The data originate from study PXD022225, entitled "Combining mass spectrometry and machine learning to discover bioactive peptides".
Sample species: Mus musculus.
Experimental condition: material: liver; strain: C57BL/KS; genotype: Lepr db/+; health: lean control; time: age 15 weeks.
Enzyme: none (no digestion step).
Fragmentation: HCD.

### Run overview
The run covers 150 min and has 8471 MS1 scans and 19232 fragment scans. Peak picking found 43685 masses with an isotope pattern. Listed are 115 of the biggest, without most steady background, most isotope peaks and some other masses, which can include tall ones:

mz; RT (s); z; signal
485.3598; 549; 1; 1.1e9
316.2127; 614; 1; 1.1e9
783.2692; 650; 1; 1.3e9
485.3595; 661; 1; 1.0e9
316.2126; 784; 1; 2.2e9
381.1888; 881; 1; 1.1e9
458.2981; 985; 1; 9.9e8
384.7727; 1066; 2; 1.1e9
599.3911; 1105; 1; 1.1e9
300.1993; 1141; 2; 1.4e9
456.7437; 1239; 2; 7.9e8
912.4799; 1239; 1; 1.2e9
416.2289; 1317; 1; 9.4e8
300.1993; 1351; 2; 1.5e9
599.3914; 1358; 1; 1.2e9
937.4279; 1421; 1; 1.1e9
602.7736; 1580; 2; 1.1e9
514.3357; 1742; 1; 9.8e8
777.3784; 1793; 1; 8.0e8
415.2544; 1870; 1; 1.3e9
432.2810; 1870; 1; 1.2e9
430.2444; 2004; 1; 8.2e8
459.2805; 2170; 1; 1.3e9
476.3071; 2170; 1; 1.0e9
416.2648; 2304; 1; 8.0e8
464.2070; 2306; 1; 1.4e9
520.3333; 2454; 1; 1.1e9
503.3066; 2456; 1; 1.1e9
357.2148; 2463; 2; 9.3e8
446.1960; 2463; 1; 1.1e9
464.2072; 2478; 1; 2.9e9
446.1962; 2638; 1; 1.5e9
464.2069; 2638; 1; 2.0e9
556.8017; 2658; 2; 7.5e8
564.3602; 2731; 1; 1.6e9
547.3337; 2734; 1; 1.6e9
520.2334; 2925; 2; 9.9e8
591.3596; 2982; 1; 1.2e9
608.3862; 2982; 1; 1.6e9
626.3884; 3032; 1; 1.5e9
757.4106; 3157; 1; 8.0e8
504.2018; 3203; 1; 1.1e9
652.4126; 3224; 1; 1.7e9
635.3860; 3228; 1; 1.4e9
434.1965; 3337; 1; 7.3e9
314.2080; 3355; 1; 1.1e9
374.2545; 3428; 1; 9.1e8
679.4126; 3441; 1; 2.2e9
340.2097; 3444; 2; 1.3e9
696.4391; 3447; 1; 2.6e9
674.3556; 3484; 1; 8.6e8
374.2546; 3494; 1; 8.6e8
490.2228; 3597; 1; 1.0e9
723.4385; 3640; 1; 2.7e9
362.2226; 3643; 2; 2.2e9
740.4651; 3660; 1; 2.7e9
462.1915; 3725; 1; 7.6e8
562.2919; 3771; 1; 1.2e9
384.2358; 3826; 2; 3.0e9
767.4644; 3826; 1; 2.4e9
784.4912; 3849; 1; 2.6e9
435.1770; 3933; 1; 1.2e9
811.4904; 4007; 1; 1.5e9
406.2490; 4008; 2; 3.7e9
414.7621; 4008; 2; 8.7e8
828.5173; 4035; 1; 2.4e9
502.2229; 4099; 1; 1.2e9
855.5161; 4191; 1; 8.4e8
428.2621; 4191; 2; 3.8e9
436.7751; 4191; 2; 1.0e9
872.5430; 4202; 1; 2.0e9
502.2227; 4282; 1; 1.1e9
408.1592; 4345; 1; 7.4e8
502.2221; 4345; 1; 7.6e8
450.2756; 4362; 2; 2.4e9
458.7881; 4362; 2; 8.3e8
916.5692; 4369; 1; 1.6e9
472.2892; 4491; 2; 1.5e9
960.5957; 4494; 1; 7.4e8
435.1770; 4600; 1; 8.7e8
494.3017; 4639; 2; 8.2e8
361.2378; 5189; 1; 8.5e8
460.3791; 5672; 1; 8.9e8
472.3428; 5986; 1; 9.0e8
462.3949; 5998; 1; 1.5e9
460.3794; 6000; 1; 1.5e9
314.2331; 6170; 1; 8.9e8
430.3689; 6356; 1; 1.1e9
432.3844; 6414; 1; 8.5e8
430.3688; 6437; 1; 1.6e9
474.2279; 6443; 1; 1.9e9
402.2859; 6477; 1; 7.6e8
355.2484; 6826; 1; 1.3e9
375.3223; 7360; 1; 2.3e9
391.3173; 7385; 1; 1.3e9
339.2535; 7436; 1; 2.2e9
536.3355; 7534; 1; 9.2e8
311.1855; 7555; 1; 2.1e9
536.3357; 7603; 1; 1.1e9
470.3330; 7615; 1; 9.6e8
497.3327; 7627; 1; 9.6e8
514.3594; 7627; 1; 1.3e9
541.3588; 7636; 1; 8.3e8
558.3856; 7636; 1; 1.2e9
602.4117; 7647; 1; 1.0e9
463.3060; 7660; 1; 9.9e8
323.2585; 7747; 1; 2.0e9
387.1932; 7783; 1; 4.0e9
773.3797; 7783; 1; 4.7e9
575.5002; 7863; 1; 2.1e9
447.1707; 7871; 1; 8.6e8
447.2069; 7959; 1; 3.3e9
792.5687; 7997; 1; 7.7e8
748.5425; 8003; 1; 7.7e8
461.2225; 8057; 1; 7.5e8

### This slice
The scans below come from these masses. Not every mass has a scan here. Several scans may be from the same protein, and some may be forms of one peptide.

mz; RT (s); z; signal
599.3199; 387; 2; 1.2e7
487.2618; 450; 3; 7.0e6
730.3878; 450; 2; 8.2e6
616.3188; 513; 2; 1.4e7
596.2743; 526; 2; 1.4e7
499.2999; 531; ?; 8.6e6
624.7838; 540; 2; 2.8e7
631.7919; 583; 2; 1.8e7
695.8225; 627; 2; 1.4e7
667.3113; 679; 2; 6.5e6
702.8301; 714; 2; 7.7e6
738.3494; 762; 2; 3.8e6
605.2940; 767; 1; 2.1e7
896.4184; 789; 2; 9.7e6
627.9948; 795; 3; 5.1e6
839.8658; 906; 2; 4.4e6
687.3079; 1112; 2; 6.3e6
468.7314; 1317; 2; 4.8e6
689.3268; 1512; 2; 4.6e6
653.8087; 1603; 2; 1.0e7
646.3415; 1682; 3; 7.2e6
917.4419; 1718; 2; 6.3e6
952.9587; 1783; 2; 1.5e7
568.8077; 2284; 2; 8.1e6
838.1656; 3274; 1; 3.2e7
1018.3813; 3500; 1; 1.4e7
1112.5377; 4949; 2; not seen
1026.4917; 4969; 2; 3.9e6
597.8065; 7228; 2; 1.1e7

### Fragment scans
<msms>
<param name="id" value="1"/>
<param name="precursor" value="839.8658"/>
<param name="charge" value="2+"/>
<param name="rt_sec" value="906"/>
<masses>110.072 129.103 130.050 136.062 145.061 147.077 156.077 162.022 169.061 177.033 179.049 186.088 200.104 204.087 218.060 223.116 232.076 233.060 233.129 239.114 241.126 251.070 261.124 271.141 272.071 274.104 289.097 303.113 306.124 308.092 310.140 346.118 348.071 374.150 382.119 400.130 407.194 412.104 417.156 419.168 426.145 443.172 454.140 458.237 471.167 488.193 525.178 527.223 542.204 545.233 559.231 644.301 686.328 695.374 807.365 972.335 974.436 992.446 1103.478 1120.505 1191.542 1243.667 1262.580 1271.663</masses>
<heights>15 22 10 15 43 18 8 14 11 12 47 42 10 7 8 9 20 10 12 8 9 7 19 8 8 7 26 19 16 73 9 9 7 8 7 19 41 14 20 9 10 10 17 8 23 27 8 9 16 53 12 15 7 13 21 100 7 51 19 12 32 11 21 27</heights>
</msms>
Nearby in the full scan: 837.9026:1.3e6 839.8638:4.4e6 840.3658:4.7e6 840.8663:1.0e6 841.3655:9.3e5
Call: ANCQAAQGQYVHTGSSG
Match probability: 99%
Peaks accounted for: [(545.233, "y6"), (992.446, "y10"), (145.061, "y2-H2O"), (186.088, "b2"), (1191.542, "y12"), (488.193, "b5"), (289.097, "b3"), (471.167, "b5-NH3"), (807.365, "y8"), (1262.580, "y13"), (417.156, "b4"), (232.076, "internal-CQ"), (303.113, "internal-CQA"), (1103.478, "y11-NH3"), (400.130, "b4-NH3"), (542.204, "b6-NH3"), (644.301, "y7"), (110.072, "Imm-H"), (1120.505, "y11"), (559.231, "b6"), (169.061, "b2-NH3"), (200.104, "internal-QA"), (527.223, "y6-H2O"), (346.118, "internal-NCQ"), (271.141, "internal-QAA"), (272.071, "b3-NH3"), (374.150, "internal-CQAA"), (239.114, "internal-HT"), (218.060, "internal-NC"), (974.436, "y10-H2O")]

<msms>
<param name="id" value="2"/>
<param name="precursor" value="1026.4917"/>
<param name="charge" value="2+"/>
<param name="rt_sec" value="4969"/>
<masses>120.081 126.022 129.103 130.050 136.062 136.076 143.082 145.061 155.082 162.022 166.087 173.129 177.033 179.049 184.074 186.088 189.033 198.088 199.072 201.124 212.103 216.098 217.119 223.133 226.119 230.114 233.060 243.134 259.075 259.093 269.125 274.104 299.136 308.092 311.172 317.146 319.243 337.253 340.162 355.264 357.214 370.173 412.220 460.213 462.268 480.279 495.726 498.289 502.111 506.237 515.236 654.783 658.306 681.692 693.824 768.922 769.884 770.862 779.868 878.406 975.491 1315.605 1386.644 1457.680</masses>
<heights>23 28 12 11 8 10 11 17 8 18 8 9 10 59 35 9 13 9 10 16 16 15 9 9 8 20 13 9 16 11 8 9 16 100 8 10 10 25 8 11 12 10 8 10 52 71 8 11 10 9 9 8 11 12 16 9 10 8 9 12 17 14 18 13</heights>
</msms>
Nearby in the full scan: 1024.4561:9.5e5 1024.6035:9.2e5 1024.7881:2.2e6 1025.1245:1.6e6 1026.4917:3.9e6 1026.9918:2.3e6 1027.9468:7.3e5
Call: AAQGQYVHTGSSGAAATQSLF
Match probability: 90%
Peaks accounted for: [(120.081, "Imm-F"), (1386.644, "b15"), (693.824, "b15++"), (1315.605, "b14"), (1457.680, "b16"), (878.406, "b19-H2O++"), (658.306, "b14++"), (143.082, "b2"), (136.076, "Imm-Y"), (779.868, "b17++"), (166.087, "y1"), (770.862, "b17-H2O++")]

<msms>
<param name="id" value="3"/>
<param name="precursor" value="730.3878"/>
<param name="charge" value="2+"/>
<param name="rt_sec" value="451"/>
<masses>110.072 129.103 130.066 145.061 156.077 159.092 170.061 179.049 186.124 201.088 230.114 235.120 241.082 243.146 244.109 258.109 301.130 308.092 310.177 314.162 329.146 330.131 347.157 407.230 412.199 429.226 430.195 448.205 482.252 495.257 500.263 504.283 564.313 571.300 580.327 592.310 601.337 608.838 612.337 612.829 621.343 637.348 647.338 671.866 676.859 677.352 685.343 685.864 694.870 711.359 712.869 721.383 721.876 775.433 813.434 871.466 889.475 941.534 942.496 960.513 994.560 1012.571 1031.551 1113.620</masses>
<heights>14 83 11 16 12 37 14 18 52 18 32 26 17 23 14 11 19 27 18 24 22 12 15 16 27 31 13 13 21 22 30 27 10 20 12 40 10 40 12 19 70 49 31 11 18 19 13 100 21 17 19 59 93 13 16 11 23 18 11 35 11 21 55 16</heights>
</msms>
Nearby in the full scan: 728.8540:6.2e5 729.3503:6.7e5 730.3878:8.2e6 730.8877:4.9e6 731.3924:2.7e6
Call: WGGKAANKKATQEA
Match probability: 99%
Peaks accounted for: [(685.864, "b13++"), (721.876, "prec-NH3++"), (621.343, "b12++"), (721.383, "prec-H2O++"), (1031.551, "y10"), (186.124, "internal-GK"), (637.348, "y13++"), (608.838, "y12++"), (159.092, "Imm-W"), (960.513, "y9"), (230.114, "internal-TQ"), (429.226, "b4"), (647.338, "y6"), (500.263, "b5"), (412.199, "b4-NH3"), (889.475, "y8"), (243.146, "internal-NK"), (329.146, "y3-H2O"), (482.252, "b5-H2O"), (1012.571, "b10"), (571.300, "b6"), (612.829, "b12-NH3++"), (677.352, "b13-NH3++"), (301.130, "b3"), (676.859, "b13-H2O++"), (201.088, "y2-H2O"), (941.534, "b9"), (1113.620, "b11"), (813.434, "b8"), (347.157, "y3"), (244.109, "b2"), (430.195, "y4-H2O"), (685.343, "b7"), (448.205, "y4"), (775.433, "y7"), (612.337, "b12-H2O++"), (580.327, "y11++"), (330.131, "y3-NH3"), (258.109, "internal-QE"), (942.496, "y9-H2O"), (994.560, "b10-H2O"), (871.466, "y8-H2O")]

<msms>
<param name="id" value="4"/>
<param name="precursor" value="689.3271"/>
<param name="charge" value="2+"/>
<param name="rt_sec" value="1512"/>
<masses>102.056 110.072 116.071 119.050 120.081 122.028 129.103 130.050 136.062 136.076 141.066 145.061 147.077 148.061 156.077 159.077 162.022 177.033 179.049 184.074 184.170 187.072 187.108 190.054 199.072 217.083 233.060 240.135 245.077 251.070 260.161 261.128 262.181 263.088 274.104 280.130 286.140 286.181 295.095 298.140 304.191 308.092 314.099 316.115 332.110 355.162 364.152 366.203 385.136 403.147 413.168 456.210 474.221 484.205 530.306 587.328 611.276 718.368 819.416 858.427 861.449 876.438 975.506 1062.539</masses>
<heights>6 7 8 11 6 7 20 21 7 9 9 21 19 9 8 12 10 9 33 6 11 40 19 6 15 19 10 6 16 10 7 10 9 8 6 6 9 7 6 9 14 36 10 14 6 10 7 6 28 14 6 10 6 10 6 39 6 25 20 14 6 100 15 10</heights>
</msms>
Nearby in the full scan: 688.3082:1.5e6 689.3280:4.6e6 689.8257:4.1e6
Call: ADESVGTMGNRLQ
Match probability: 99%
Peaks accounted for: [(876.438, "y8"), (187.072, "b2"), (587.328, "y5"), (385.136, "b4-H2O"), (718.368, "y6"), (130.050, "y1-NH3"), (819.416, "y7"), (147.077, "y1"), (187.108, "internal-SV"), (217.083, "internal-ES"), (245.077, "internal-DE"), (975.506, "y9"), (199.072, "internal-ES-H2O"), (403.147, "b4"), (316.115, "b3"), (858.427, "y8-H2O"), (159.077, "a2"), (314.099, "internal-DES-H2O"), (1062.539, "y10"), (484.205, "b5-H2O"), (260.161, "y2"), (102.056, "Imm-E"), (332.110, "internal-DES"), (530.306, "y4")]

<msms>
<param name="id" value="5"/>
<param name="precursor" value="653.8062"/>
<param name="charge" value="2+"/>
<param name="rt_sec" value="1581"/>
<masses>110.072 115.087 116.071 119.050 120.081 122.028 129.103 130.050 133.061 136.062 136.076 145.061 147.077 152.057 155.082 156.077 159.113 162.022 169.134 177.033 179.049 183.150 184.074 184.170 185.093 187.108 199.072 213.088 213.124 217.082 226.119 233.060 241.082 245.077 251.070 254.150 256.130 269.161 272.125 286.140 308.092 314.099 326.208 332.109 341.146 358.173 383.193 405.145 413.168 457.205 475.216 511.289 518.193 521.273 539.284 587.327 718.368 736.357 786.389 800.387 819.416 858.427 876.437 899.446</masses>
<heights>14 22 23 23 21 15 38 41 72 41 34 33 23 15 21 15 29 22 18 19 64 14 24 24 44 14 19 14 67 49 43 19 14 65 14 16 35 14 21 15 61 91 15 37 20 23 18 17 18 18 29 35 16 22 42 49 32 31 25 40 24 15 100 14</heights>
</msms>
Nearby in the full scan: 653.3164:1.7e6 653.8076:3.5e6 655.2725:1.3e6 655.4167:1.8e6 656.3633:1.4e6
Against scan 4, this peptide measures about 71.04 Da lighter. The peaks in common include scan 4's y1, y5, y6, y7 and y8. Shifted by that mass: that scan's b3 to 245.077 (b2 here), b4 to 332.109 (b3 here).
Call: DESVGTMGNRLQ
Match probability: 99%
Peaks accounted for: [(876.437, "y8"), (314.099, "b3-H2O"), (245.077, "b2"), (217.082, "a2"), (587.327, "y5"), (130.050, "y1-NH3"), (332.109, "b3"), (718.368, "y6"), (819.416, "y7"), (147.077, "y1"), (413.168, "b4-H2O"), (858.427, "y8-H2O")]

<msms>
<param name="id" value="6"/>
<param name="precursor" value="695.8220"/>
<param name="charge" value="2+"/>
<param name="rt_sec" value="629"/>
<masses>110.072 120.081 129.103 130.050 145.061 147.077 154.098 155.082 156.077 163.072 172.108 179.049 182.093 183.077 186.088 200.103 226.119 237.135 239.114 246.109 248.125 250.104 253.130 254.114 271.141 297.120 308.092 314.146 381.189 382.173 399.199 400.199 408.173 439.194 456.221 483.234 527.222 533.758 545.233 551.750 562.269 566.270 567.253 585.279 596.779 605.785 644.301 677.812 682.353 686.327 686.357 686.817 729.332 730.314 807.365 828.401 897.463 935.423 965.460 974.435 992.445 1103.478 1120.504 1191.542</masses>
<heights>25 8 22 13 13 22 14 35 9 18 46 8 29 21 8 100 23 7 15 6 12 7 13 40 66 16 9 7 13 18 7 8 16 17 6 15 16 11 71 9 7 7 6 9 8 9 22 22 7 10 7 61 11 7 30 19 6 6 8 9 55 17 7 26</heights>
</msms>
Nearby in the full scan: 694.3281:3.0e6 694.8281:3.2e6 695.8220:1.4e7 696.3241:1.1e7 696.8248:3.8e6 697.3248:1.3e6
Compared with scan 1, the neutral mass is about 288.09 Da lighter. Shared peaks include scan 1's y6, y7, y8, y10, y11 and y12. Moved by the same mass: scan 1's b5 to 200.103 (b2 here), b6 to 271.141 (b3 here).
Call: QAAQGQYVHTGSSG
Match probability: 99%
Peaks accounted for: [(200.103, "b2"), (545.233, "y6"), (271.141, "b3"), (686.817, "prec-H2O++"), (992.445, "y10"), (172.108, "a2"), (254.114, "b3-NH3"), (807.365, "y8"), (182.093, "b2-H2O"), (1191.542, "y12"), (110.072, "Imm-H"), (644.301, "y7"), (183.077, "b2-NH3"), (828.401, "b8-H2O"), (163.072, "y2"), (382.173, "b4-NH3"), (439.194, "b5-NH3"), (1103.478, "y11-NH3"), (527.222, "y6-H2O"), (408.173, "y5"), (483.234, "b9-H2O++"), (239.114, "internal-HT"), (145.061, "y2-H2O"), (253.130, "b3-H2O"), (381.189, "b4-H2O"), (533.758, "b10-H2O++"), (729.332, "b7-H2O"), (974.435, "y10-H2O"), (605.785, "b12-H2O++"), (551.750, "y11-H2O++"), (186.088, "internal-QG"), (965.460, "b9-H2O"), (400.199, "internal-YVH"), (566.270, "b6-H2O"), (1120.504, "y11"), (730.314, "b7-NH3"), (562.269, "b11-H2O++"), (399.199, "b4"), (314.146, "internal-QGQ"), (250.104, "y3"), (237.135, "internal-VH"), (246.109, "internal-TGS"), (567.253, "b6-NH3"), (935.423, "y9"), (456.221, "b5")]

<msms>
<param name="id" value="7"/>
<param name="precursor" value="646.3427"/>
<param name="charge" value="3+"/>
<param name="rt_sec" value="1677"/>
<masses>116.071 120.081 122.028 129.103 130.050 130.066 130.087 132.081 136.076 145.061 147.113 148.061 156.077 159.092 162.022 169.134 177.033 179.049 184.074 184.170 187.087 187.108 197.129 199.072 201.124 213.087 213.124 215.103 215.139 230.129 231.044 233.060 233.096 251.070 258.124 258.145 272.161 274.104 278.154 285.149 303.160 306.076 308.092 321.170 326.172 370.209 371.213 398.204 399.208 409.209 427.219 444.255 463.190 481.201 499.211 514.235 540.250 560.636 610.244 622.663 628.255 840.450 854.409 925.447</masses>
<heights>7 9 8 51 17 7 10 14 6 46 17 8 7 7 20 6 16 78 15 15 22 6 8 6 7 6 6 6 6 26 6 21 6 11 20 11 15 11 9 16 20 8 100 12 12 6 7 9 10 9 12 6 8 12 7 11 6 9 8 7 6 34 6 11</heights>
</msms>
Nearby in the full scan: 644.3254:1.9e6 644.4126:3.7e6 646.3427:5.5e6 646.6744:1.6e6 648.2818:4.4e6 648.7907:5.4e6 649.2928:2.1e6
Call: AWGGKAANKKATQEAFMK
Match probability: 90%
Peaks accounted for: [(129.103, "y1-H2O"), (840.450, "y16++"), (230.129, "a2"), (258.124, "b2"), (147.113, "y1"), (925.447, "y8"), (130.087, "y1-NH3"), (120.081, "Imm-F"), (560.636, "y16+++"), (278.154, "y2"), (159.092, "Imm-W"), (622.663, "y17+++"), (854.409, "y7")]

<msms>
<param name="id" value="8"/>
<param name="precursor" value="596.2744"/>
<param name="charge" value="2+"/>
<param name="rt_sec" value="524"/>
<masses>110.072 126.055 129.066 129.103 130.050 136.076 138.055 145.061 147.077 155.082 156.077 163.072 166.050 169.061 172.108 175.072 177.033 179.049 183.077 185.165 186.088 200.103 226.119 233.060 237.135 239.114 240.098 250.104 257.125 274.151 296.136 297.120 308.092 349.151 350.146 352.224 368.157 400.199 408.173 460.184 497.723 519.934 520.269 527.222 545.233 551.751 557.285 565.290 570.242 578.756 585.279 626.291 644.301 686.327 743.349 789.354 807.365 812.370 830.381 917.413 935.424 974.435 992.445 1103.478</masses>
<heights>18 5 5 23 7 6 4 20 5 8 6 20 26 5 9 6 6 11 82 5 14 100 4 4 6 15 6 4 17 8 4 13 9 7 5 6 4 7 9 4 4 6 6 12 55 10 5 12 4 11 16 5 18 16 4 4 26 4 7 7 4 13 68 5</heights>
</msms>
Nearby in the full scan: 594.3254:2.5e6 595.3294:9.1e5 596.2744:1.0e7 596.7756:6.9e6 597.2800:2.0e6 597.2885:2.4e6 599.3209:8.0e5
Compared with scan 6, this peptide measures about 199.10 Da lighter. The peaks in common include scan 6's y2, y3, y5, y6, y7, y8, y9 and y10. Moved by the same mass: that scan's b4 to 200.103 (b2 here), b5 to 257.125 (b3 here).
Call: AQGQYVHTGSSG
Match probability: 99%
Peaks accounted for: [(200.103, "b2"), (183.077, "b2-NH3"), (992.445, "y10"), (545.233, "y6"), (807.365, "y8"), (145.061, "y2-H2O"), (163.072, "y2"), (644.301, "y7"), (110.072, "Imm-H"), (257.125, "b3"), (239.114, "b3-H2O"), (186.088, "internal-QG"), (974.435, "y10-H2O"), (527.222, "y6-H2O"), (551.751, "y11-H2O++"), (172.108, "a2"), (408.173, "y5"), (349.151, "internal-GQY"), (917.413, "y9-H2O"), (400.199, "internal-YVH"), (237.135, "internal-VH"), (136.076, "Imm-Y"), (240.098, "b3-NH3"), (175.072, "internal-SS"), (1103.478, "y11-NH3"), (626.291, "y7-H2O"), (147.077, "internal-SS-CO"), (789.354, "y8-H2O"), (368.157, "b4-NH3"), (250.104, "y3"), (935.424, "y9"), (296.136, "internal-HTG")]

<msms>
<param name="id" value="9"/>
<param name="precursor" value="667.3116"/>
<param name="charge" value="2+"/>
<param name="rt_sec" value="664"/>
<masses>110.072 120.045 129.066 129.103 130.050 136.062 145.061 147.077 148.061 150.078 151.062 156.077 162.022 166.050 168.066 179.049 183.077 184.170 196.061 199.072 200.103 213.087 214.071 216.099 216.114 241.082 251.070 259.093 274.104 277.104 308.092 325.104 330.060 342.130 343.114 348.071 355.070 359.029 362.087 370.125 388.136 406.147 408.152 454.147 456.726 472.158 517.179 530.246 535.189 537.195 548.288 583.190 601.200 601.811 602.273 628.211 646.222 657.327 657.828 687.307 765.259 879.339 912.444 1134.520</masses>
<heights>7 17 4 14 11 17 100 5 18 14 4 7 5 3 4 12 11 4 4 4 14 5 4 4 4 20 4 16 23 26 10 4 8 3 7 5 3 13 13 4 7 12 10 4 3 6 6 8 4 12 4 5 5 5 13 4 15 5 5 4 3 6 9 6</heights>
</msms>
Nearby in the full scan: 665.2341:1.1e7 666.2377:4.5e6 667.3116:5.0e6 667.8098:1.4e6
Relative to scan 8, this peptide measures about 142.07 Da heavier. Shared peaks include scan 8's b2. Moved by the same mass: that scan's y6 to 687.307 (y8 here), y10 to 1134.520 (y12 here).
Call: AQGQYVHTGSSGAA
Match probability: 60%
Peaks accounted for: [(200.103, "b2"), (183.077, "b2-NH3"), (530.246, "b5-H2O"), (110.072, "Imm-H"), (1134.520, "y12"), (687.307, "y8")]

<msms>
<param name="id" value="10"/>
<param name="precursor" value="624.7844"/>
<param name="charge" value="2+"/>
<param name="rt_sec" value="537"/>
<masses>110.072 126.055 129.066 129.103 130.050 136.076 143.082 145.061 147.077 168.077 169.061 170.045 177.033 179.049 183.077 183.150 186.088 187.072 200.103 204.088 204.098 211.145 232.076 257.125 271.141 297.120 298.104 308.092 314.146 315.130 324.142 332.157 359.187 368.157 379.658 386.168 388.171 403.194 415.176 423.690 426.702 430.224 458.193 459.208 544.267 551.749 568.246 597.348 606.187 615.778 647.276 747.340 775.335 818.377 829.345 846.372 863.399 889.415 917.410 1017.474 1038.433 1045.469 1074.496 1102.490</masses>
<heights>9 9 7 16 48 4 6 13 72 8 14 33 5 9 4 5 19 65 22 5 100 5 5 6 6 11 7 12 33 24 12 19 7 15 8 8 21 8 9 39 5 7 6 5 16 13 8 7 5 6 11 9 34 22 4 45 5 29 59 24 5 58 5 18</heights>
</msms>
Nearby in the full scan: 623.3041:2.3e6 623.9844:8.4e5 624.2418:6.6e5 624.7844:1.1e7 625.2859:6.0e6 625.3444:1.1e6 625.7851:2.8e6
Call: RAMANCQAAQGQ
Match probability: 99%
Peaks accounted for: [(204.098, "y2"), (147.077, "y1"), (187.072, "y2-NH3"), (917.410, "b9"), (1045.469, "b10"), (130.050, "y1-NH3"), (846.372, "b8"), (423.690, "b8++"), (775.335, "b7"), (314.146, "y3-H2O"), (889.415, "a9"), (1017.474, "a10"), (315.130, "y3-NH3"), (818.377, "a8"), (200.103, "internal-QA"), (388.171, "b7++"), (186.088, "y2-H2O"), (332.157, "y3"), (1102.490, "b11"), (544.267, "b5"), (551.749, "b11++"), (324.142, "b6++"), (647.276, "b6"), (415.176, "b8-NH3++"), (747.340, "a7"), (403.194, "y4"), (386.168, "y4-NH3"), (379.658, "b7-NH3++"), (129.066, "y1-H2O"), (359.187, "b3"), (430.224, "b4"), (271.141, "internal-QAA"), (257.125, "internal-AQG"), (143.082, "internal-AA"), (615.778, "prec-H2O++"), (459.208, "b9++"), (232.076, "internal-CQ"), (1074.496, "a11"), (829.345, "b8-NH3")]

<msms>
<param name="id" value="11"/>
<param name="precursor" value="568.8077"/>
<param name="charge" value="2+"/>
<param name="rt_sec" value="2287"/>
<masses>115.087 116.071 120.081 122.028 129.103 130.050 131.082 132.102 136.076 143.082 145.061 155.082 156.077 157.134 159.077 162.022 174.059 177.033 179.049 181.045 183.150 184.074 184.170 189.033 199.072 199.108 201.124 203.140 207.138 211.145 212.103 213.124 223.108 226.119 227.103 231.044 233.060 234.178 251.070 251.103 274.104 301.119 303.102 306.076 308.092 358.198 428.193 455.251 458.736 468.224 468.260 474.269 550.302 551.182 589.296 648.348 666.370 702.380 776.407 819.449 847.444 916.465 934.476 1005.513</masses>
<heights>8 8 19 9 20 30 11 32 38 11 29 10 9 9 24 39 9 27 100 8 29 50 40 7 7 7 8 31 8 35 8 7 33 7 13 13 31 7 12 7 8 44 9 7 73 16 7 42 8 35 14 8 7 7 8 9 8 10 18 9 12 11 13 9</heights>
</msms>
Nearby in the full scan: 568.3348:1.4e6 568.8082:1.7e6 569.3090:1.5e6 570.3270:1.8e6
Call: SYGRALQASAL
Match probability: 99%
Peaks accounted for: [(136.076, "Imm-Y"), (223.108, "a2"), (132.102, "y1"), (203.140, "y2"), (776.407, "b7"), (934.476, "b9"), (847.444, "b8"), (916.465, "b9-H2O"), (1005.513, "b10"), (819.449, "a8"), (648.348, "b6"), (458.736, "b9-H2O++"), (251.103, "b2")]

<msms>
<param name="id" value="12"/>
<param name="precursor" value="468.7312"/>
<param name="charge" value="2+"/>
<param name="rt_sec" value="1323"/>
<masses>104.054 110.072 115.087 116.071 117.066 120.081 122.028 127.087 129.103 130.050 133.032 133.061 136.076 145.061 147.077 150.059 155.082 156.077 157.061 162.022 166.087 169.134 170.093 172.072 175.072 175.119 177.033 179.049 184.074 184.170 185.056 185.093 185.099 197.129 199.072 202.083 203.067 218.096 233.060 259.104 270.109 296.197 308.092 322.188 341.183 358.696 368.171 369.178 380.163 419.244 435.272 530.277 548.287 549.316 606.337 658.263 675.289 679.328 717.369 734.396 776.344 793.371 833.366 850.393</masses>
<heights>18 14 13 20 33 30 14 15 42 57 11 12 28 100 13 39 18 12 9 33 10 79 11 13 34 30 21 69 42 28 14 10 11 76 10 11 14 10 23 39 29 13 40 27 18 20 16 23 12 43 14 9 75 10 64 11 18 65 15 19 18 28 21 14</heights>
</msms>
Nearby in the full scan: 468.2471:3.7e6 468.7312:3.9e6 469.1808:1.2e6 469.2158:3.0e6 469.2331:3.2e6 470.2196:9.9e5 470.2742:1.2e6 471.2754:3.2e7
Call: DSQGNLFR
Match probability: 98%
Peaks accounted for: [(606.337, "y5"), (175.072, "a2"), (175.119, "y1"), (120.081, "Imm-F"), (322.188, "y2"), (734.396, "y6"), (717.369, "y6-NH3"), (185.056, "b2-H2O"), (203.067, "b2"), (435.272, "y3"), (549.316, "y4")]

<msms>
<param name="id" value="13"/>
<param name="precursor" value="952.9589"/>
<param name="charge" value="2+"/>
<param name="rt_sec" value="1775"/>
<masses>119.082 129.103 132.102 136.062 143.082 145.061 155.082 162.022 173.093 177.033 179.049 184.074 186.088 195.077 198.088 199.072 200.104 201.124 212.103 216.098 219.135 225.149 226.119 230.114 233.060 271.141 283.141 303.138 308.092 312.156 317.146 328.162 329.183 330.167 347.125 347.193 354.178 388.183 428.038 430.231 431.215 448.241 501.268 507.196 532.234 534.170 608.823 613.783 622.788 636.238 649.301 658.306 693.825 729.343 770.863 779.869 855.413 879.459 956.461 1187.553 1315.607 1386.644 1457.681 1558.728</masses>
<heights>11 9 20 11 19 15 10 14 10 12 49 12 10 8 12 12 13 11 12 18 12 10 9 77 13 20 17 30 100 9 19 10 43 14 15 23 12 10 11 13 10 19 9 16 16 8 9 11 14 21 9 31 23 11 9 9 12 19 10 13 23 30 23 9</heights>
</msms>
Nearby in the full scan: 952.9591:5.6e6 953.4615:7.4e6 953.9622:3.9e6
Against scan 2, the neutral mass is about 147.07 Da lighter. The peaks in common include scan 2's b2, b14, b14++, b15, b15++, b16 and b17++.
Call: AAQGQYVHTGSSGAAATQSL
Match probability: 99%
Peaks accounted for: [(230.114, "internal-TQ"), (329.183, "y3-H2O"), (658.306, "b14++"), (1386.644, "b15"), (347.193, "y3"), (1457.681, "b16"), (1315.607, "b14"), (693.825, "b15++"), (271.141, "b3"), (132.102, "y1"), (448.241, "y4"), (317.146, "internal-TQS"), (143.082, "b2"), (216.098, "internal-QS"), (145.061, "internal-GS"), (330.167, "y3-NH3"), (622.788, "b13++"), (430.231, "y4-H2O"), (1187.553, "b12"), (200.104, "internal-AQ"), (219.135, "y2"), (212.103, "internal-TQ-H2O"), (855.413, "b8"), (198.088, "internal-QS-H2O"), (613.783, "b13-H2O++"), (201.124, "y2-H2O"), (729.343, "b16++"), (173.093, "internal-AT"), (328.162, "b4"), (186.088, "internal-QG"), (388.183, "internal-ATQS"), (431.215, "y4-NH3"), (956.461, "b9"), (155.082, "internal-AT-H2O"), (1558.728, "b17"), (770.863, "b17-H2O++"), (501.268, "y5-H2O"), (649.301, "b14-H2O++"), (779.869, "b17++")]

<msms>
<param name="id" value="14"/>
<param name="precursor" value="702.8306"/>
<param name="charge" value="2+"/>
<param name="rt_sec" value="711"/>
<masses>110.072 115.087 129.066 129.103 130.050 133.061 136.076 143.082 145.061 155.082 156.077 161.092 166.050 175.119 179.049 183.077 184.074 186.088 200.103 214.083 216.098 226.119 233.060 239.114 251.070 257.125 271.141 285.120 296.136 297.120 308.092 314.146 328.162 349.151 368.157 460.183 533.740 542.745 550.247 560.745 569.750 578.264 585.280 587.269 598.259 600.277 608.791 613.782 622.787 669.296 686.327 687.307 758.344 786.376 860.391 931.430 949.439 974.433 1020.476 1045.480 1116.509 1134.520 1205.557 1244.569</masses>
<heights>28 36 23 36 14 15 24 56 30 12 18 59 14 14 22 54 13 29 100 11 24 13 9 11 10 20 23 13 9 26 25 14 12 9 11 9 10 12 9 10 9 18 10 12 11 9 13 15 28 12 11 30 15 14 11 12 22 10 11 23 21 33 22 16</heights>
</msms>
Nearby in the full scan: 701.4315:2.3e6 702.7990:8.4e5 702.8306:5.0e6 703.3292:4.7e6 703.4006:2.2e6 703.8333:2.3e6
Against scan 8, the neutral mass is about 213.11 Da heavier. The peaks in common include scan 8's b2 and b3. Shifted by that mass: that scan's y6 to 758.344 (y9 here), y8 to 1020.476 (y11 here), y10 to 1205.557 (y13 here).
Call: AQGQYVHTGSSGAAA
Match probability: 70%
Close rivals: AAQGQYVHTGSSGAA, probability 15%
More than one peptide fits the precursor and some of the fragments.
Fragments explained for the leading candidate: [(200.103, "b2"), (161.092, "y2"), (143.082, "y2-H2O"), (183.077, "b2-NH3"), (110.072, "Imm-H"), (622.787, "b13++"), (216.098, "internal-SGA"), (136.076, "Imm-Y"), (271.141, "y4-H2O"), (1205.557, "y13"), (1116.509, "b11"), (257.125, "b3"), (578.264, "b12-H2O++"), (1244.569, "b13"), (758.344, "y9"), (613.782, "b13-H2O++"), (314.146, "internal-QGQ"), (587.269, "b12++"), (368.157, "b4-NH3"), (1020.476, "y11"), (239.114, "b3-H2O"), (349.151, "internal-GQY"), (550.247, "b11-NH3++"), (296.136, "internal-HTG")]

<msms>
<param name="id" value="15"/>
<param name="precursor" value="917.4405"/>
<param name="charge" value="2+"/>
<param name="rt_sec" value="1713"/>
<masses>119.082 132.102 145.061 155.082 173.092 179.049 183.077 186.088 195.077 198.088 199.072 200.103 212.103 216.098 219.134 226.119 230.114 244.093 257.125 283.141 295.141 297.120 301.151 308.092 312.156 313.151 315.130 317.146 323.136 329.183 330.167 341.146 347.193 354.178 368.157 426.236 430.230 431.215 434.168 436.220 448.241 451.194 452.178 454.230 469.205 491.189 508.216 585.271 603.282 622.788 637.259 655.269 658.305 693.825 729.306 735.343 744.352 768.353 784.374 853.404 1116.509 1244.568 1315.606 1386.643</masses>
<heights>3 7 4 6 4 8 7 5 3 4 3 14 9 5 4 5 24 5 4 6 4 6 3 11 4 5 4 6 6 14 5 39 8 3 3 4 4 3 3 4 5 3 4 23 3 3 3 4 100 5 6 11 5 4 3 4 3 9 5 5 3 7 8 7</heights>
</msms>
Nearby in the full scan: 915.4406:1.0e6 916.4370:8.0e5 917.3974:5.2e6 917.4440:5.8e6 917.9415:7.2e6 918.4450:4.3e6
Against scan 13, the neutral mass is about 71.04 Da lighter. Recurring here: that scan's y1, y2, y3 and y4. Shifted by that mass: that scan's b3 to 200.103 (b2 here), b4 to 257.125 (b3 here), b8 to 784.374 (b7 here), b12 to 1116.509 (b11 here), b14 to 1244.568 (b13 here).
Call: AQGQYVHTGSSGAAATQSL
Match probability: 99%
Peaks accounted for: [(200.103, "b2"), (329.183, "y3-H2O"), (1315.606, "b14"), (347.193, "y3"), (132.102, "y1"), (1386.643, "b15"), (183.077, "b2-NH3"), (1244.568, "b13"), (317.146, "internal-TQS"), (283.141, "internal-ATQ-H2O"), (216.098, "internal-SGA"), (448.241, "y4"), (658.305, "b14++"), (622.788, "b13++"), (784.374, "b7"), (330.167, "y3-NH3"), (430.230, "y4-H2O"), (219.134, "y2"), (735.343, "b16-H2O++"), (257.125, "b3"), (198.088, "internal-SGA-H2O"), (693.825, "b15++"), (1116.509, "b11"), (301.151, "internal-ATQ"), (431.215, "y4-NH3"), (368.157, "b4-NH3"), (744.352, "b16++")]

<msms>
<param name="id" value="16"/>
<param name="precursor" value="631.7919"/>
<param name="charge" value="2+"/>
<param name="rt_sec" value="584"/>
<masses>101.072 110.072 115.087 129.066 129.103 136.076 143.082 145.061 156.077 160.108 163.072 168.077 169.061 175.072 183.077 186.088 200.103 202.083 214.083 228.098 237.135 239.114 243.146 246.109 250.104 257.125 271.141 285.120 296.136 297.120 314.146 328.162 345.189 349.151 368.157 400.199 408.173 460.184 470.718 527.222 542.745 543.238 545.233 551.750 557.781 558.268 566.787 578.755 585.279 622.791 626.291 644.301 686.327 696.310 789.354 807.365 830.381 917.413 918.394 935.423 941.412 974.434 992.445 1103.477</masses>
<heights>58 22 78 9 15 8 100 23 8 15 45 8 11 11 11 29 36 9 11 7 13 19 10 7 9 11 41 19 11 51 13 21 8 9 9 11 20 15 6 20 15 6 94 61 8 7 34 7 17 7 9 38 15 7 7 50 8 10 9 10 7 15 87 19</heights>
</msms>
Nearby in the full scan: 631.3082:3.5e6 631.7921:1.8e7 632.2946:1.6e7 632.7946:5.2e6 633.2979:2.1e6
Compared with scan 8, this peptide measures about 71.04 Da heavier. Recurring here: that scan's y2, y3, y5, y6, y7, y8, y9 and y10. Moved by the same mass: that scan's b2 to 271.141 (b3 here), b3 to 328.162 (b4 here).
Call: AAQGQYVHTGSSG
Match probability: 99%
Peaks accounted for: [(143.082, "b2"), (545.233, "y6"), (992.445, "y10"), (115.087, "a2"), (551.750, "y11-H2O++"), (101.072, "Imm-Q"), (807.365, "y8"), (163.072, "y2"), (271.141, "b3"), (644.301, "y7"), (200.103, "internal-AQ"), (186.088, "internal-QG"), (145.061, "y2-H2O"), (110.072, "Imm-H"), (328.162, "b4"), (527.222, "y6-H2O"), (408.173, "y5"), (239.114, "internal-HT"), (1103.477, "y11-NH3"), (974.434, "y10-H2O"), (237.135, "internal-VH"), (314.146, "internal-QGQ"), (400.199, "internal-YVH"), (296.136, "internal-HTG"), (175.072, "internal-SS"), (257.125, "internal-AQG"), (917.413, "y9-H2O"), (243.146, "a3"), (935.423, "y9"), (918.394, "y9-NH3"), (349.151, "internal-GQY"), (626.291, "y7-H2O"), (250.104, "y3"), (136.076, "Imm-Y"), (228.098, "internal-TGS-H2O"), (789.354, "y8-H2O"), (622.791, "prec-H2O++"), (246.109, "internal-TGS")]

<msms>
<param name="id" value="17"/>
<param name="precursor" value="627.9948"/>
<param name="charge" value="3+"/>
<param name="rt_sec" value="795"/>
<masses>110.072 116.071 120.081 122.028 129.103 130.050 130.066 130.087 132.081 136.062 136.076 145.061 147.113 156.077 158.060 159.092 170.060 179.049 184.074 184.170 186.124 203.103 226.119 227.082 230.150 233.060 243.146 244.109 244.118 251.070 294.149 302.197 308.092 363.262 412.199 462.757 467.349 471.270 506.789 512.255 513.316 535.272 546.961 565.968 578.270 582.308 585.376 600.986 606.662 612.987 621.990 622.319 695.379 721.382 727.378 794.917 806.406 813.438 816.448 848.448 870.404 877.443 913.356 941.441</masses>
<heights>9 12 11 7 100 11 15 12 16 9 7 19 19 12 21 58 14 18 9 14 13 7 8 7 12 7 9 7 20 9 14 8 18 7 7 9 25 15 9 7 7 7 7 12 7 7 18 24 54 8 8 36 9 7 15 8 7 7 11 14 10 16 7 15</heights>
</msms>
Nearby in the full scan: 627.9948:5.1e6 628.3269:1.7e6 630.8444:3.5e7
Against scan 3, this peptide measures about 422.20 Da heavier. The peaks in common include that scan's b2 and b8. Moved by the same mass, divided by the ion's charge: scan 3's y4 to 870.404 (y7 here), y13++ to 848.448 (y16++ here).
Call: WGGKAANKKATQEAFM(+15.99)K
Match probability: 99%
Peaks accounted for: [(129.103, "y1-H2O"), (159.092, "Imm-W"), (606.662, "prec-CH4SO+++"), (622.319, "prec-NH3+++"), (147.113, "y1"), (877.443, "y8-CH4SO"), (727.378, "y13++"), (471.270, "b9++"), (941.441, "y8"), (848.448, "y16++"), (294.149, "y2"), (230.150, "y2-CH4SO"), (565.968, "y16+++"), (130.087, "y1-NH3"), (120.081, "Imm-F"), (816.448, "y16-CH4SO++"), (870.404, "y7"), (243.146, "internal-GGK"), (462.757, "b9-NH3++"), (695.379, "y13-CH4SO++"), (506.789, "b10++"), (794.917, "b15++"), (621.990, "prec-H2O+++"), (512.255, "y4"), (546.961, "y15+++"), (244.109, "b2"), (806.406, "y7-CH4SO"), (412.199, "b4-NH3"), (813.438, "b8"), (721.382, "b14++"), (535.272, "y9++")]

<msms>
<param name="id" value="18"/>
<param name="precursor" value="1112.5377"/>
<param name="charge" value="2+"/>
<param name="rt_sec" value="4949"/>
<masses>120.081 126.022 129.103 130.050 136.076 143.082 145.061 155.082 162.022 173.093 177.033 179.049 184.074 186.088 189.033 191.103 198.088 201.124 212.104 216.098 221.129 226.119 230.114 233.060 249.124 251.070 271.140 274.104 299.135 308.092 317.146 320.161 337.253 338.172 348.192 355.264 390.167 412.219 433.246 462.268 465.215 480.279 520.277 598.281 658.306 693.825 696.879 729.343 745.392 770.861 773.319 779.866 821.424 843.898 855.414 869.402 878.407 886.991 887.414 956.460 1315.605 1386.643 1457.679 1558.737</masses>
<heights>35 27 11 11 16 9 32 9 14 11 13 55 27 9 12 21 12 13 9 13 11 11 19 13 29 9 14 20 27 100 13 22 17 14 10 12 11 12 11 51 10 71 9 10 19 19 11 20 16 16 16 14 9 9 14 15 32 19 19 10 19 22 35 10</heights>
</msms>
Relative to scan 2, this peptide measures about 172.09 Da heavier. Recurring here: that scan's b2, b14, b14++, b15, b15++, b16 and b17++. Shifted by that mass: scan 2's y1 to 338.172 (y3 here).
Call: AAQGQYVHTGSSGAAATQSLFTA
Match probability: 99%
Peaks accounted for: [(1457.679, "b16"), (120.081, "Imm-F"), (878.407, "b19-H2O++"), (299.135, "internal-TQS-H2O"), (1386.643, "b15"), (320.161, "y3-H2O"), (191.103, "y2"), (729.343, "b16++"), (693.825, "b15++"), (887.414, "b19++"), (658.306, "b14++"), (1315.605, "b14"), (770.861, "b17-H2O++"), (136.076, "Imm-Y"), (338.172, "y3"), (271.140, "b3"), (855.414, "b8"), (779.866, "b17++"), (216.098, "internal-SGA"), (317.146, "internal-TQS"), (198.088, "internal-SGA-H2O"), (173.093, "y2-H2O"), (433.246, "y4-H2O"), (348.192, "internal-SLF"), (956.460, "b9"), (1558.737, "b17"), (143.082, "b2"), (520.277, "y5-H2O"), (843.898, "b18++")]

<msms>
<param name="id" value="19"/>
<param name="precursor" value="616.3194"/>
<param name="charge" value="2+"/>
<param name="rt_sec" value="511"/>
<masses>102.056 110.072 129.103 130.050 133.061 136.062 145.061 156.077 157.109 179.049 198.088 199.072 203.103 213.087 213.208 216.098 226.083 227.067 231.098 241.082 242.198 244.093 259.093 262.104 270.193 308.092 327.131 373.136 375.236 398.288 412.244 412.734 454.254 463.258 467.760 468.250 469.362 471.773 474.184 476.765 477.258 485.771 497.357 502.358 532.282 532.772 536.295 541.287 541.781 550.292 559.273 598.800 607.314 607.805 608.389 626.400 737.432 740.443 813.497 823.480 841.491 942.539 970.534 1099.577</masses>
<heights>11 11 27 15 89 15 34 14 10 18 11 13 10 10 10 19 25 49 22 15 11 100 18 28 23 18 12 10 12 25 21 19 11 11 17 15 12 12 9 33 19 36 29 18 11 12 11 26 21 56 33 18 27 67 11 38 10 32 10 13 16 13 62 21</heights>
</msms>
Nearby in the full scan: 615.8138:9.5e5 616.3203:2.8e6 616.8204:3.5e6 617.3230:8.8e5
Call: RIKVENTEEN
Match probability: 99%
Peaks accounted for: [(244.093, "y2-H2O"), (133.061, "y1"), (607.805, "prec-NH3++"), (970.534, "b8"), (550.292, "b9++"), (626.400, "b5"), (485.771, "b8++"), (476.765, "b8-H2O++"), (740.443, "b6"), (497.357, "b4"), (262.104, "y2"), (607.314, "prec-H2O++"), (541.287, "b9-H2O++"), (398.288, "b3"), (270.193, "b2"), (231.098, "internal-TE"), (412.244, "b7-H2O++"), (541.781, "b9-NH3++"), (1099.577, "b9"), (477.258, "b8-NH3++"), (216.098, "internal-NT"), (412.734, "b7-NH3++"), (259.093, "internal-EE"), (841.491, "b7"), (241.082, "internal-EE-H2O"), (942.539, "a8"), (823.480, "b7-H2O"), (469.362, "a4"), (102.056, "Imm-E"), (198.088, "internal-NT-H2O"), (608.389, "b5-H2O"), (242.198, "a2"), (203.103, "internal-TE-CO"), (213.087, "internal-TE-H2O"), (373.136, "y3-H2O"), (813.497, "a7"), (474.184, "y4-H2O")]

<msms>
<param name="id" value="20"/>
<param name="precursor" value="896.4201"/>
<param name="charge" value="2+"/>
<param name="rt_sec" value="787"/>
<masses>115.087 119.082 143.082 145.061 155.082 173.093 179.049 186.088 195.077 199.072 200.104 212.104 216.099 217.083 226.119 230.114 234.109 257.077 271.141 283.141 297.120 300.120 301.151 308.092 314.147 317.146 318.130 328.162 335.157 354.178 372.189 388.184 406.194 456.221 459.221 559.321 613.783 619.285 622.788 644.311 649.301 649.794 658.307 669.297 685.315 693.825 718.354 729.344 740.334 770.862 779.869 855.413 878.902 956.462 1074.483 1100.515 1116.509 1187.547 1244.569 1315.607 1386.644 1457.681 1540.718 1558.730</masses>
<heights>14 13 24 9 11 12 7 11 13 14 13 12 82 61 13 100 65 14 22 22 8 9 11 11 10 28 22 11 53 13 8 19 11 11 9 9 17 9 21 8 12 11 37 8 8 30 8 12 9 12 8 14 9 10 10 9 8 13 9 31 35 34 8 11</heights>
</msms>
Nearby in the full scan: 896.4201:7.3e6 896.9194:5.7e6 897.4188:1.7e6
Compared with scan 13, the neutral mass is about 113.08 Da lighter. Shared peaks include that scan's b14, b14++, b15, b15++, b16, b16++, b17 and b17++. Moved by the same mass: that scan's y3 to 234.109 (y2 here), y4 to 335.157 (y3 here).
Call: AAQGQYVHTGSSGAAATQS
Match probability: 99%
Peaks accounted for: [(230.114, "internal-TQ"), (216.099, "y2-H2O"), (234.109, "y2"), (217.083, "y2-NH3"), (335.157, "y3"), (658.307, "b14++"), (1386.644, "b15"), (1457.681, "b16"), (1315.607, "b14"), (693.825, "b15++"), (317.146, "y3-H2O"), (143.082, "b2"), (318.130, "y3-NH3"), (271.141, "b3"), (283.141, "internal-ATQ-H2O"), (622.788, "b13++"), (388.184, "y4-H2O"), (613.783, "b13-H2O++"), (115.087, "a2"), (855.413, "b8"), (200.104, "internal-AQ"), (1187.547, "b12"), (649.301, "b14-H2O++"), (770.862, "b17-H2O++"), (212.104, "internal-TQ-H2O"), (173.093, "internal-AT"), (729.344, "b16++"), (1558.730, "b17"), (186.088, "internal-QG"), (328.162, "b4"), (155.082, "internal-AT-H2O"), (649.794, "b14-NH3++"), (456.221, "b5"), (406.194, "y4"), (301.151, "internal-ATQ"), (1074.483, "y12"), (956.462, "b9"), (314.147, "internal-QGQ"), (1100.515, "b11"), (459.221, "y5-H2O"), (1244.569, "b13"), (619.285, "b6"), (145.061, "internal-GS"), (718.354, "b7"), (685.315, "b15-NH3++"), (1540.718, "b17-H2O"), (372.189, "internal-AATQ"), (779.869, "b17++")]

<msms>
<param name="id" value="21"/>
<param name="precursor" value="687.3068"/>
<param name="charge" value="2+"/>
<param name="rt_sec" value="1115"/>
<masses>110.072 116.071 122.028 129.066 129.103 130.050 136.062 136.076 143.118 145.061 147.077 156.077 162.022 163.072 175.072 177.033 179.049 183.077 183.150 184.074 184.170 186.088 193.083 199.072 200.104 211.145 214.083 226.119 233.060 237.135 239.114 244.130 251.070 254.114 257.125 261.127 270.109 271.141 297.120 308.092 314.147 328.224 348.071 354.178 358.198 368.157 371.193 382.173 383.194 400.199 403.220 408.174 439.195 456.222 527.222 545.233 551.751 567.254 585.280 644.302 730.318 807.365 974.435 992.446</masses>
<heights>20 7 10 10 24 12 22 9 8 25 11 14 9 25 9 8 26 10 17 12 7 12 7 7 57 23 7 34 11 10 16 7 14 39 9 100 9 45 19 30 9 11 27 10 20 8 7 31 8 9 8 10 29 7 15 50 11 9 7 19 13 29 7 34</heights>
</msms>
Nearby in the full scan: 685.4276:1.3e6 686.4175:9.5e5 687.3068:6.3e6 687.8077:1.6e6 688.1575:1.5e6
Compared with scan 6, the neutral mass is about 17.03 Da lighter. The peaks in common include that scan's y2, y5, y6, y7, y8 and y10. Shifted by that mass: scan 6's b2 to 183.077, b3 to 254.114, b4 to 382.173, b5 to 439.195.
Call: (-17.03)-QAAQGQYVHTGSSG
Match probability: 99%
Peaks accounted for: [(545.233, "y6"), (271.141, "internal-AAQ"), (254.114, "b3"), (226.119, "a3"), (992.446, "y10"), (382.173, "b4"), (807.365, "y8"), (439.195, "b5"), (145.061, "y2-H2O"), (163.072, "y2"), (110.072, "Imm-H"), (644.302, "y7"), (527.222, "y6-H2O"), (730.318, "b7"), (551.751, "y11-H2O++"), (183.077, "b2"), (408.174, "y5"), (354.178, "a4"), (400.199, "internal-YVH"), (257.125, "internal-AQG"), (314.147, "internal-QGQ"), (567.254, "b6"), (136.076, "Imm-Y"), (974.435, "y10-H2O")]

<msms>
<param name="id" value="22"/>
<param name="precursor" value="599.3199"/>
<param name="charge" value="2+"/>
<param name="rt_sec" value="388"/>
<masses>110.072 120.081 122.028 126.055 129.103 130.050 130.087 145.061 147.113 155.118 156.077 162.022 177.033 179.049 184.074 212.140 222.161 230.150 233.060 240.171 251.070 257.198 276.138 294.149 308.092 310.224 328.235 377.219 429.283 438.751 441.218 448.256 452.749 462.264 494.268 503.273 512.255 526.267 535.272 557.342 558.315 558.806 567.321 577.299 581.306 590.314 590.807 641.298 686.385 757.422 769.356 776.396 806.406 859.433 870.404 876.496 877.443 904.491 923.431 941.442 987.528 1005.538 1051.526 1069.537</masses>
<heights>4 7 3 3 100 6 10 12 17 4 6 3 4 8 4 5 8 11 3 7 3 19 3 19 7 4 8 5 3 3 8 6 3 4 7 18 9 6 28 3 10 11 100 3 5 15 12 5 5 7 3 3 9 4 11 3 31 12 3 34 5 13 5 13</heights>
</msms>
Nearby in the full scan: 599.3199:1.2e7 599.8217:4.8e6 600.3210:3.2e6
Compared with scan 17, this peptide measures about 684.34 Da lighter. Recurring here: that scan's y1, y2, y4, y7, y8 and y9++. Moved by the same mass, divided by the ion's charge: that scan's b15++ to 452.749 (b8++ here).
Call: KKATQEAFM(+15.99)K
Match probability: 99%
Peaks accounted for: [(129.103, "y1-H2O"), (567.321, "prec-CH4SO++"), (941.442, "y8"), (877.443, "y8-CH4SO"), (535.272, "y9++"), (294.149, "y2"), (257.198, "b2"), (503.273, "y9-CH4SO++"), (147.113, "y1"), (590.314, "prec-H2O++"), (1005.538, "y9-CH4SO"), (1069.537, "y9"), (904.491, "b8"), (590.807, "prec-NH3++"), (230.150, "y2-CH4SO"), (870.404, "y7"), (130.087, "y1-NH3"), (806.406, "y7-CH4SO"), (512.255, "y4"), (441.218, "y3"), (328.235, "b3"), (240.171, "b2-NH3"), (120.081, "Imm-F"), (757.422, "b7"), (526.267, "b9++"), (448.256, "y4-CH4SO"), (987.528, "b9-CH4SO"), (641.298, "y5"), (686.385, "b6"), (1051.526, "b9"), (377.219, "y3-CH4SO"), (310.224, "b3-H2O"), (276.138, "y2-H2O"), (769.356, "y6"), (876.496, "a8"), (452.749, "b8++"), (557.342, "b5"), (923.431, "y8-H2O"), (577.299, "y5-CH4SO"), (429.283, "b4")]

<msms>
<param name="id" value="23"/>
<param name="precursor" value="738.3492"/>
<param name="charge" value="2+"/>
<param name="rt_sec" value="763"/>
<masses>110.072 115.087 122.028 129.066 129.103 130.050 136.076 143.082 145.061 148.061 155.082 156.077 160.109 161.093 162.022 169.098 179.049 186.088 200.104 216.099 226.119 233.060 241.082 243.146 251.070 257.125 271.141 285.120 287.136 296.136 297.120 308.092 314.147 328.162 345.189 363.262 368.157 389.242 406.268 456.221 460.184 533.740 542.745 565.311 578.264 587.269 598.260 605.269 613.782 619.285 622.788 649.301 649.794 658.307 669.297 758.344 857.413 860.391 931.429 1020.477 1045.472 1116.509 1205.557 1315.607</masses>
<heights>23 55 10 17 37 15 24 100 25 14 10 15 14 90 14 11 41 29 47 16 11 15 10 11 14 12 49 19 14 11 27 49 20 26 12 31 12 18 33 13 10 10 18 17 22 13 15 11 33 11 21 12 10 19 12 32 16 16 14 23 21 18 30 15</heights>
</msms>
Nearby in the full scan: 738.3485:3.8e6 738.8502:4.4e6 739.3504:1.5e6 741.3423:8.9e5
Relative to scan 16, the neutral mass is about 213.11 Da heavier. Shared peaks include that scan's b2, b3 and b4. Moved by the same mass: scan 16's y6 to 758.344 (y9 here), y7 to 857.413 (y10 here), y8 to 1020.477 (y11 here), y10 to 1205.557 (y13 here).
Call: AAQGQYVHTGSSGAAA
Match probability: 99%
Peaks accounted for: [(143.082, "b2"), (161.093, "y2"), (115.087, "a2"), (271.141, "b3"), (200.104, "internal-AQ"), (613.782, "b13-H2O++"), (758.344, "y9"), (1205.557, "y13"), (186.088, "internal-QG"), (328.162, "b4"), (145.061, "internal-GS"), (136.076, "Imm-Y"), (110.072, "Imm-H"), (1020.477, "y11"), (622.788, "b13++"), (314.147, "internal-QGQ"), (658.307, "b14++"), (129.066, "internal-GA"), (857.413, "y10"), (216.099, "internal-SGA"), (1315.607, "b14"), (287.136, "internal-SGAA"), (456.221, "b5"), (257.125, "internal-AQG"), (649.301, "b14-H2O++"), (243.146, "a3"), (619.285, "b6"), (296.136, "internal-HTG"), (649.794, "b14-NH3++")]

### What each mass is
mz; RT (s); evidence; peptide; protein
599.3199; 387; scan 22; KKATQEAFM(+15.99)K; Aldob
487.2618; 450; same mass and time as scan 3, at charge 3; WGGKAANKKATQEA; Aldob
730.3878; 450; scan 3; WGGKAANKKATQEA; Aldob
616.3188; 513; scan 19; RIKVENTEEN; Aldob
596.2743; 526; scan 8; AQGQYVHTGSSG; Aldob
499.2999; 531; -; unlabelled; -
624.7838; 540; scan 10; RAMANCQAAQGQ; Aldob
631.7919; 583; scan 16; AAQGQYVHTGSSG; Aldob
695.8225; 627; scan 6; QAAQGQYVHTGSSG; Aldob
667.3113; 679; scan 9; AQGQYVHTGSSGAA (uncertain); Aldob, if the peptide is right
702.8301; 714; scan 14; AQGQYVHTGSSGAAA (uncertain); -
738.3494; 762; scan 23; AAQGQYVHTGSSGAAA; Aldob
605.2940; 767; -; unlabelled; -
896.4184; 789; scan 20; AAQGQYVHTGSSGAAATQS; Aldob
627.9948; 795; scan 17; WGGKAANKKATQEAFM(+15.99)K; Aldob
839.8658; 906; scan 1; ANCQAAQGQYVHTGSSG; Aldob
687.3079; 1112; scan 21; (-17.03)-QAAQGQYVHTGSSG; Aldob
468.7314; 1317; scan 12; DSQGNLFR; Aldob
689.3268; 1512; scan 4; ADESVGTMGNRLQ; Aldob
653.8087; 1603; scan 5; DESVGTMGNRLQ; Aldob
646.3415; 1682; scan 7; AWGGKAANKKATQEAFMK; Aldob
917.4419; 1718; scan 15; AQGQYVHTGSSGAAATQSL; Aldob
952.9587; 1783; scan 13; AAQGQYVHTGSSGAAATQSL; Aldob
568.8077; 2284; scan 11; SYGRALQASAL; Aldob (or a close relative)
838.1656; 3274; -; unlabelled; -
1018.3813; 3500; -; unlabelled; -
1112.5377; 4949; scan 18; AAQGQYVHTGSSGAAATQSLFTA; Aldob
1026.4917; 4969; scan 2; AAQGQYVHTGSSGAAATQSLF; Aldob
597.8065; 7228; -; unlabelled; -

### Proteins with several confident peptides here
- Scans 1, 2, 3, 4, 5, 6, 7, 8, 10, 11, 12, 13, 15, 16, 17, 18, 19, 20, 21, 22 and 23: 20 peptides of Fructose-bisphosphate aldolase B (Aldob, Q91Y97). These scans cover residues 33-55, 88-95, 301-311 and 313-360 of its 364 residues. 1 of the peptides could also come from a close relative. Scan 9 may belong here too.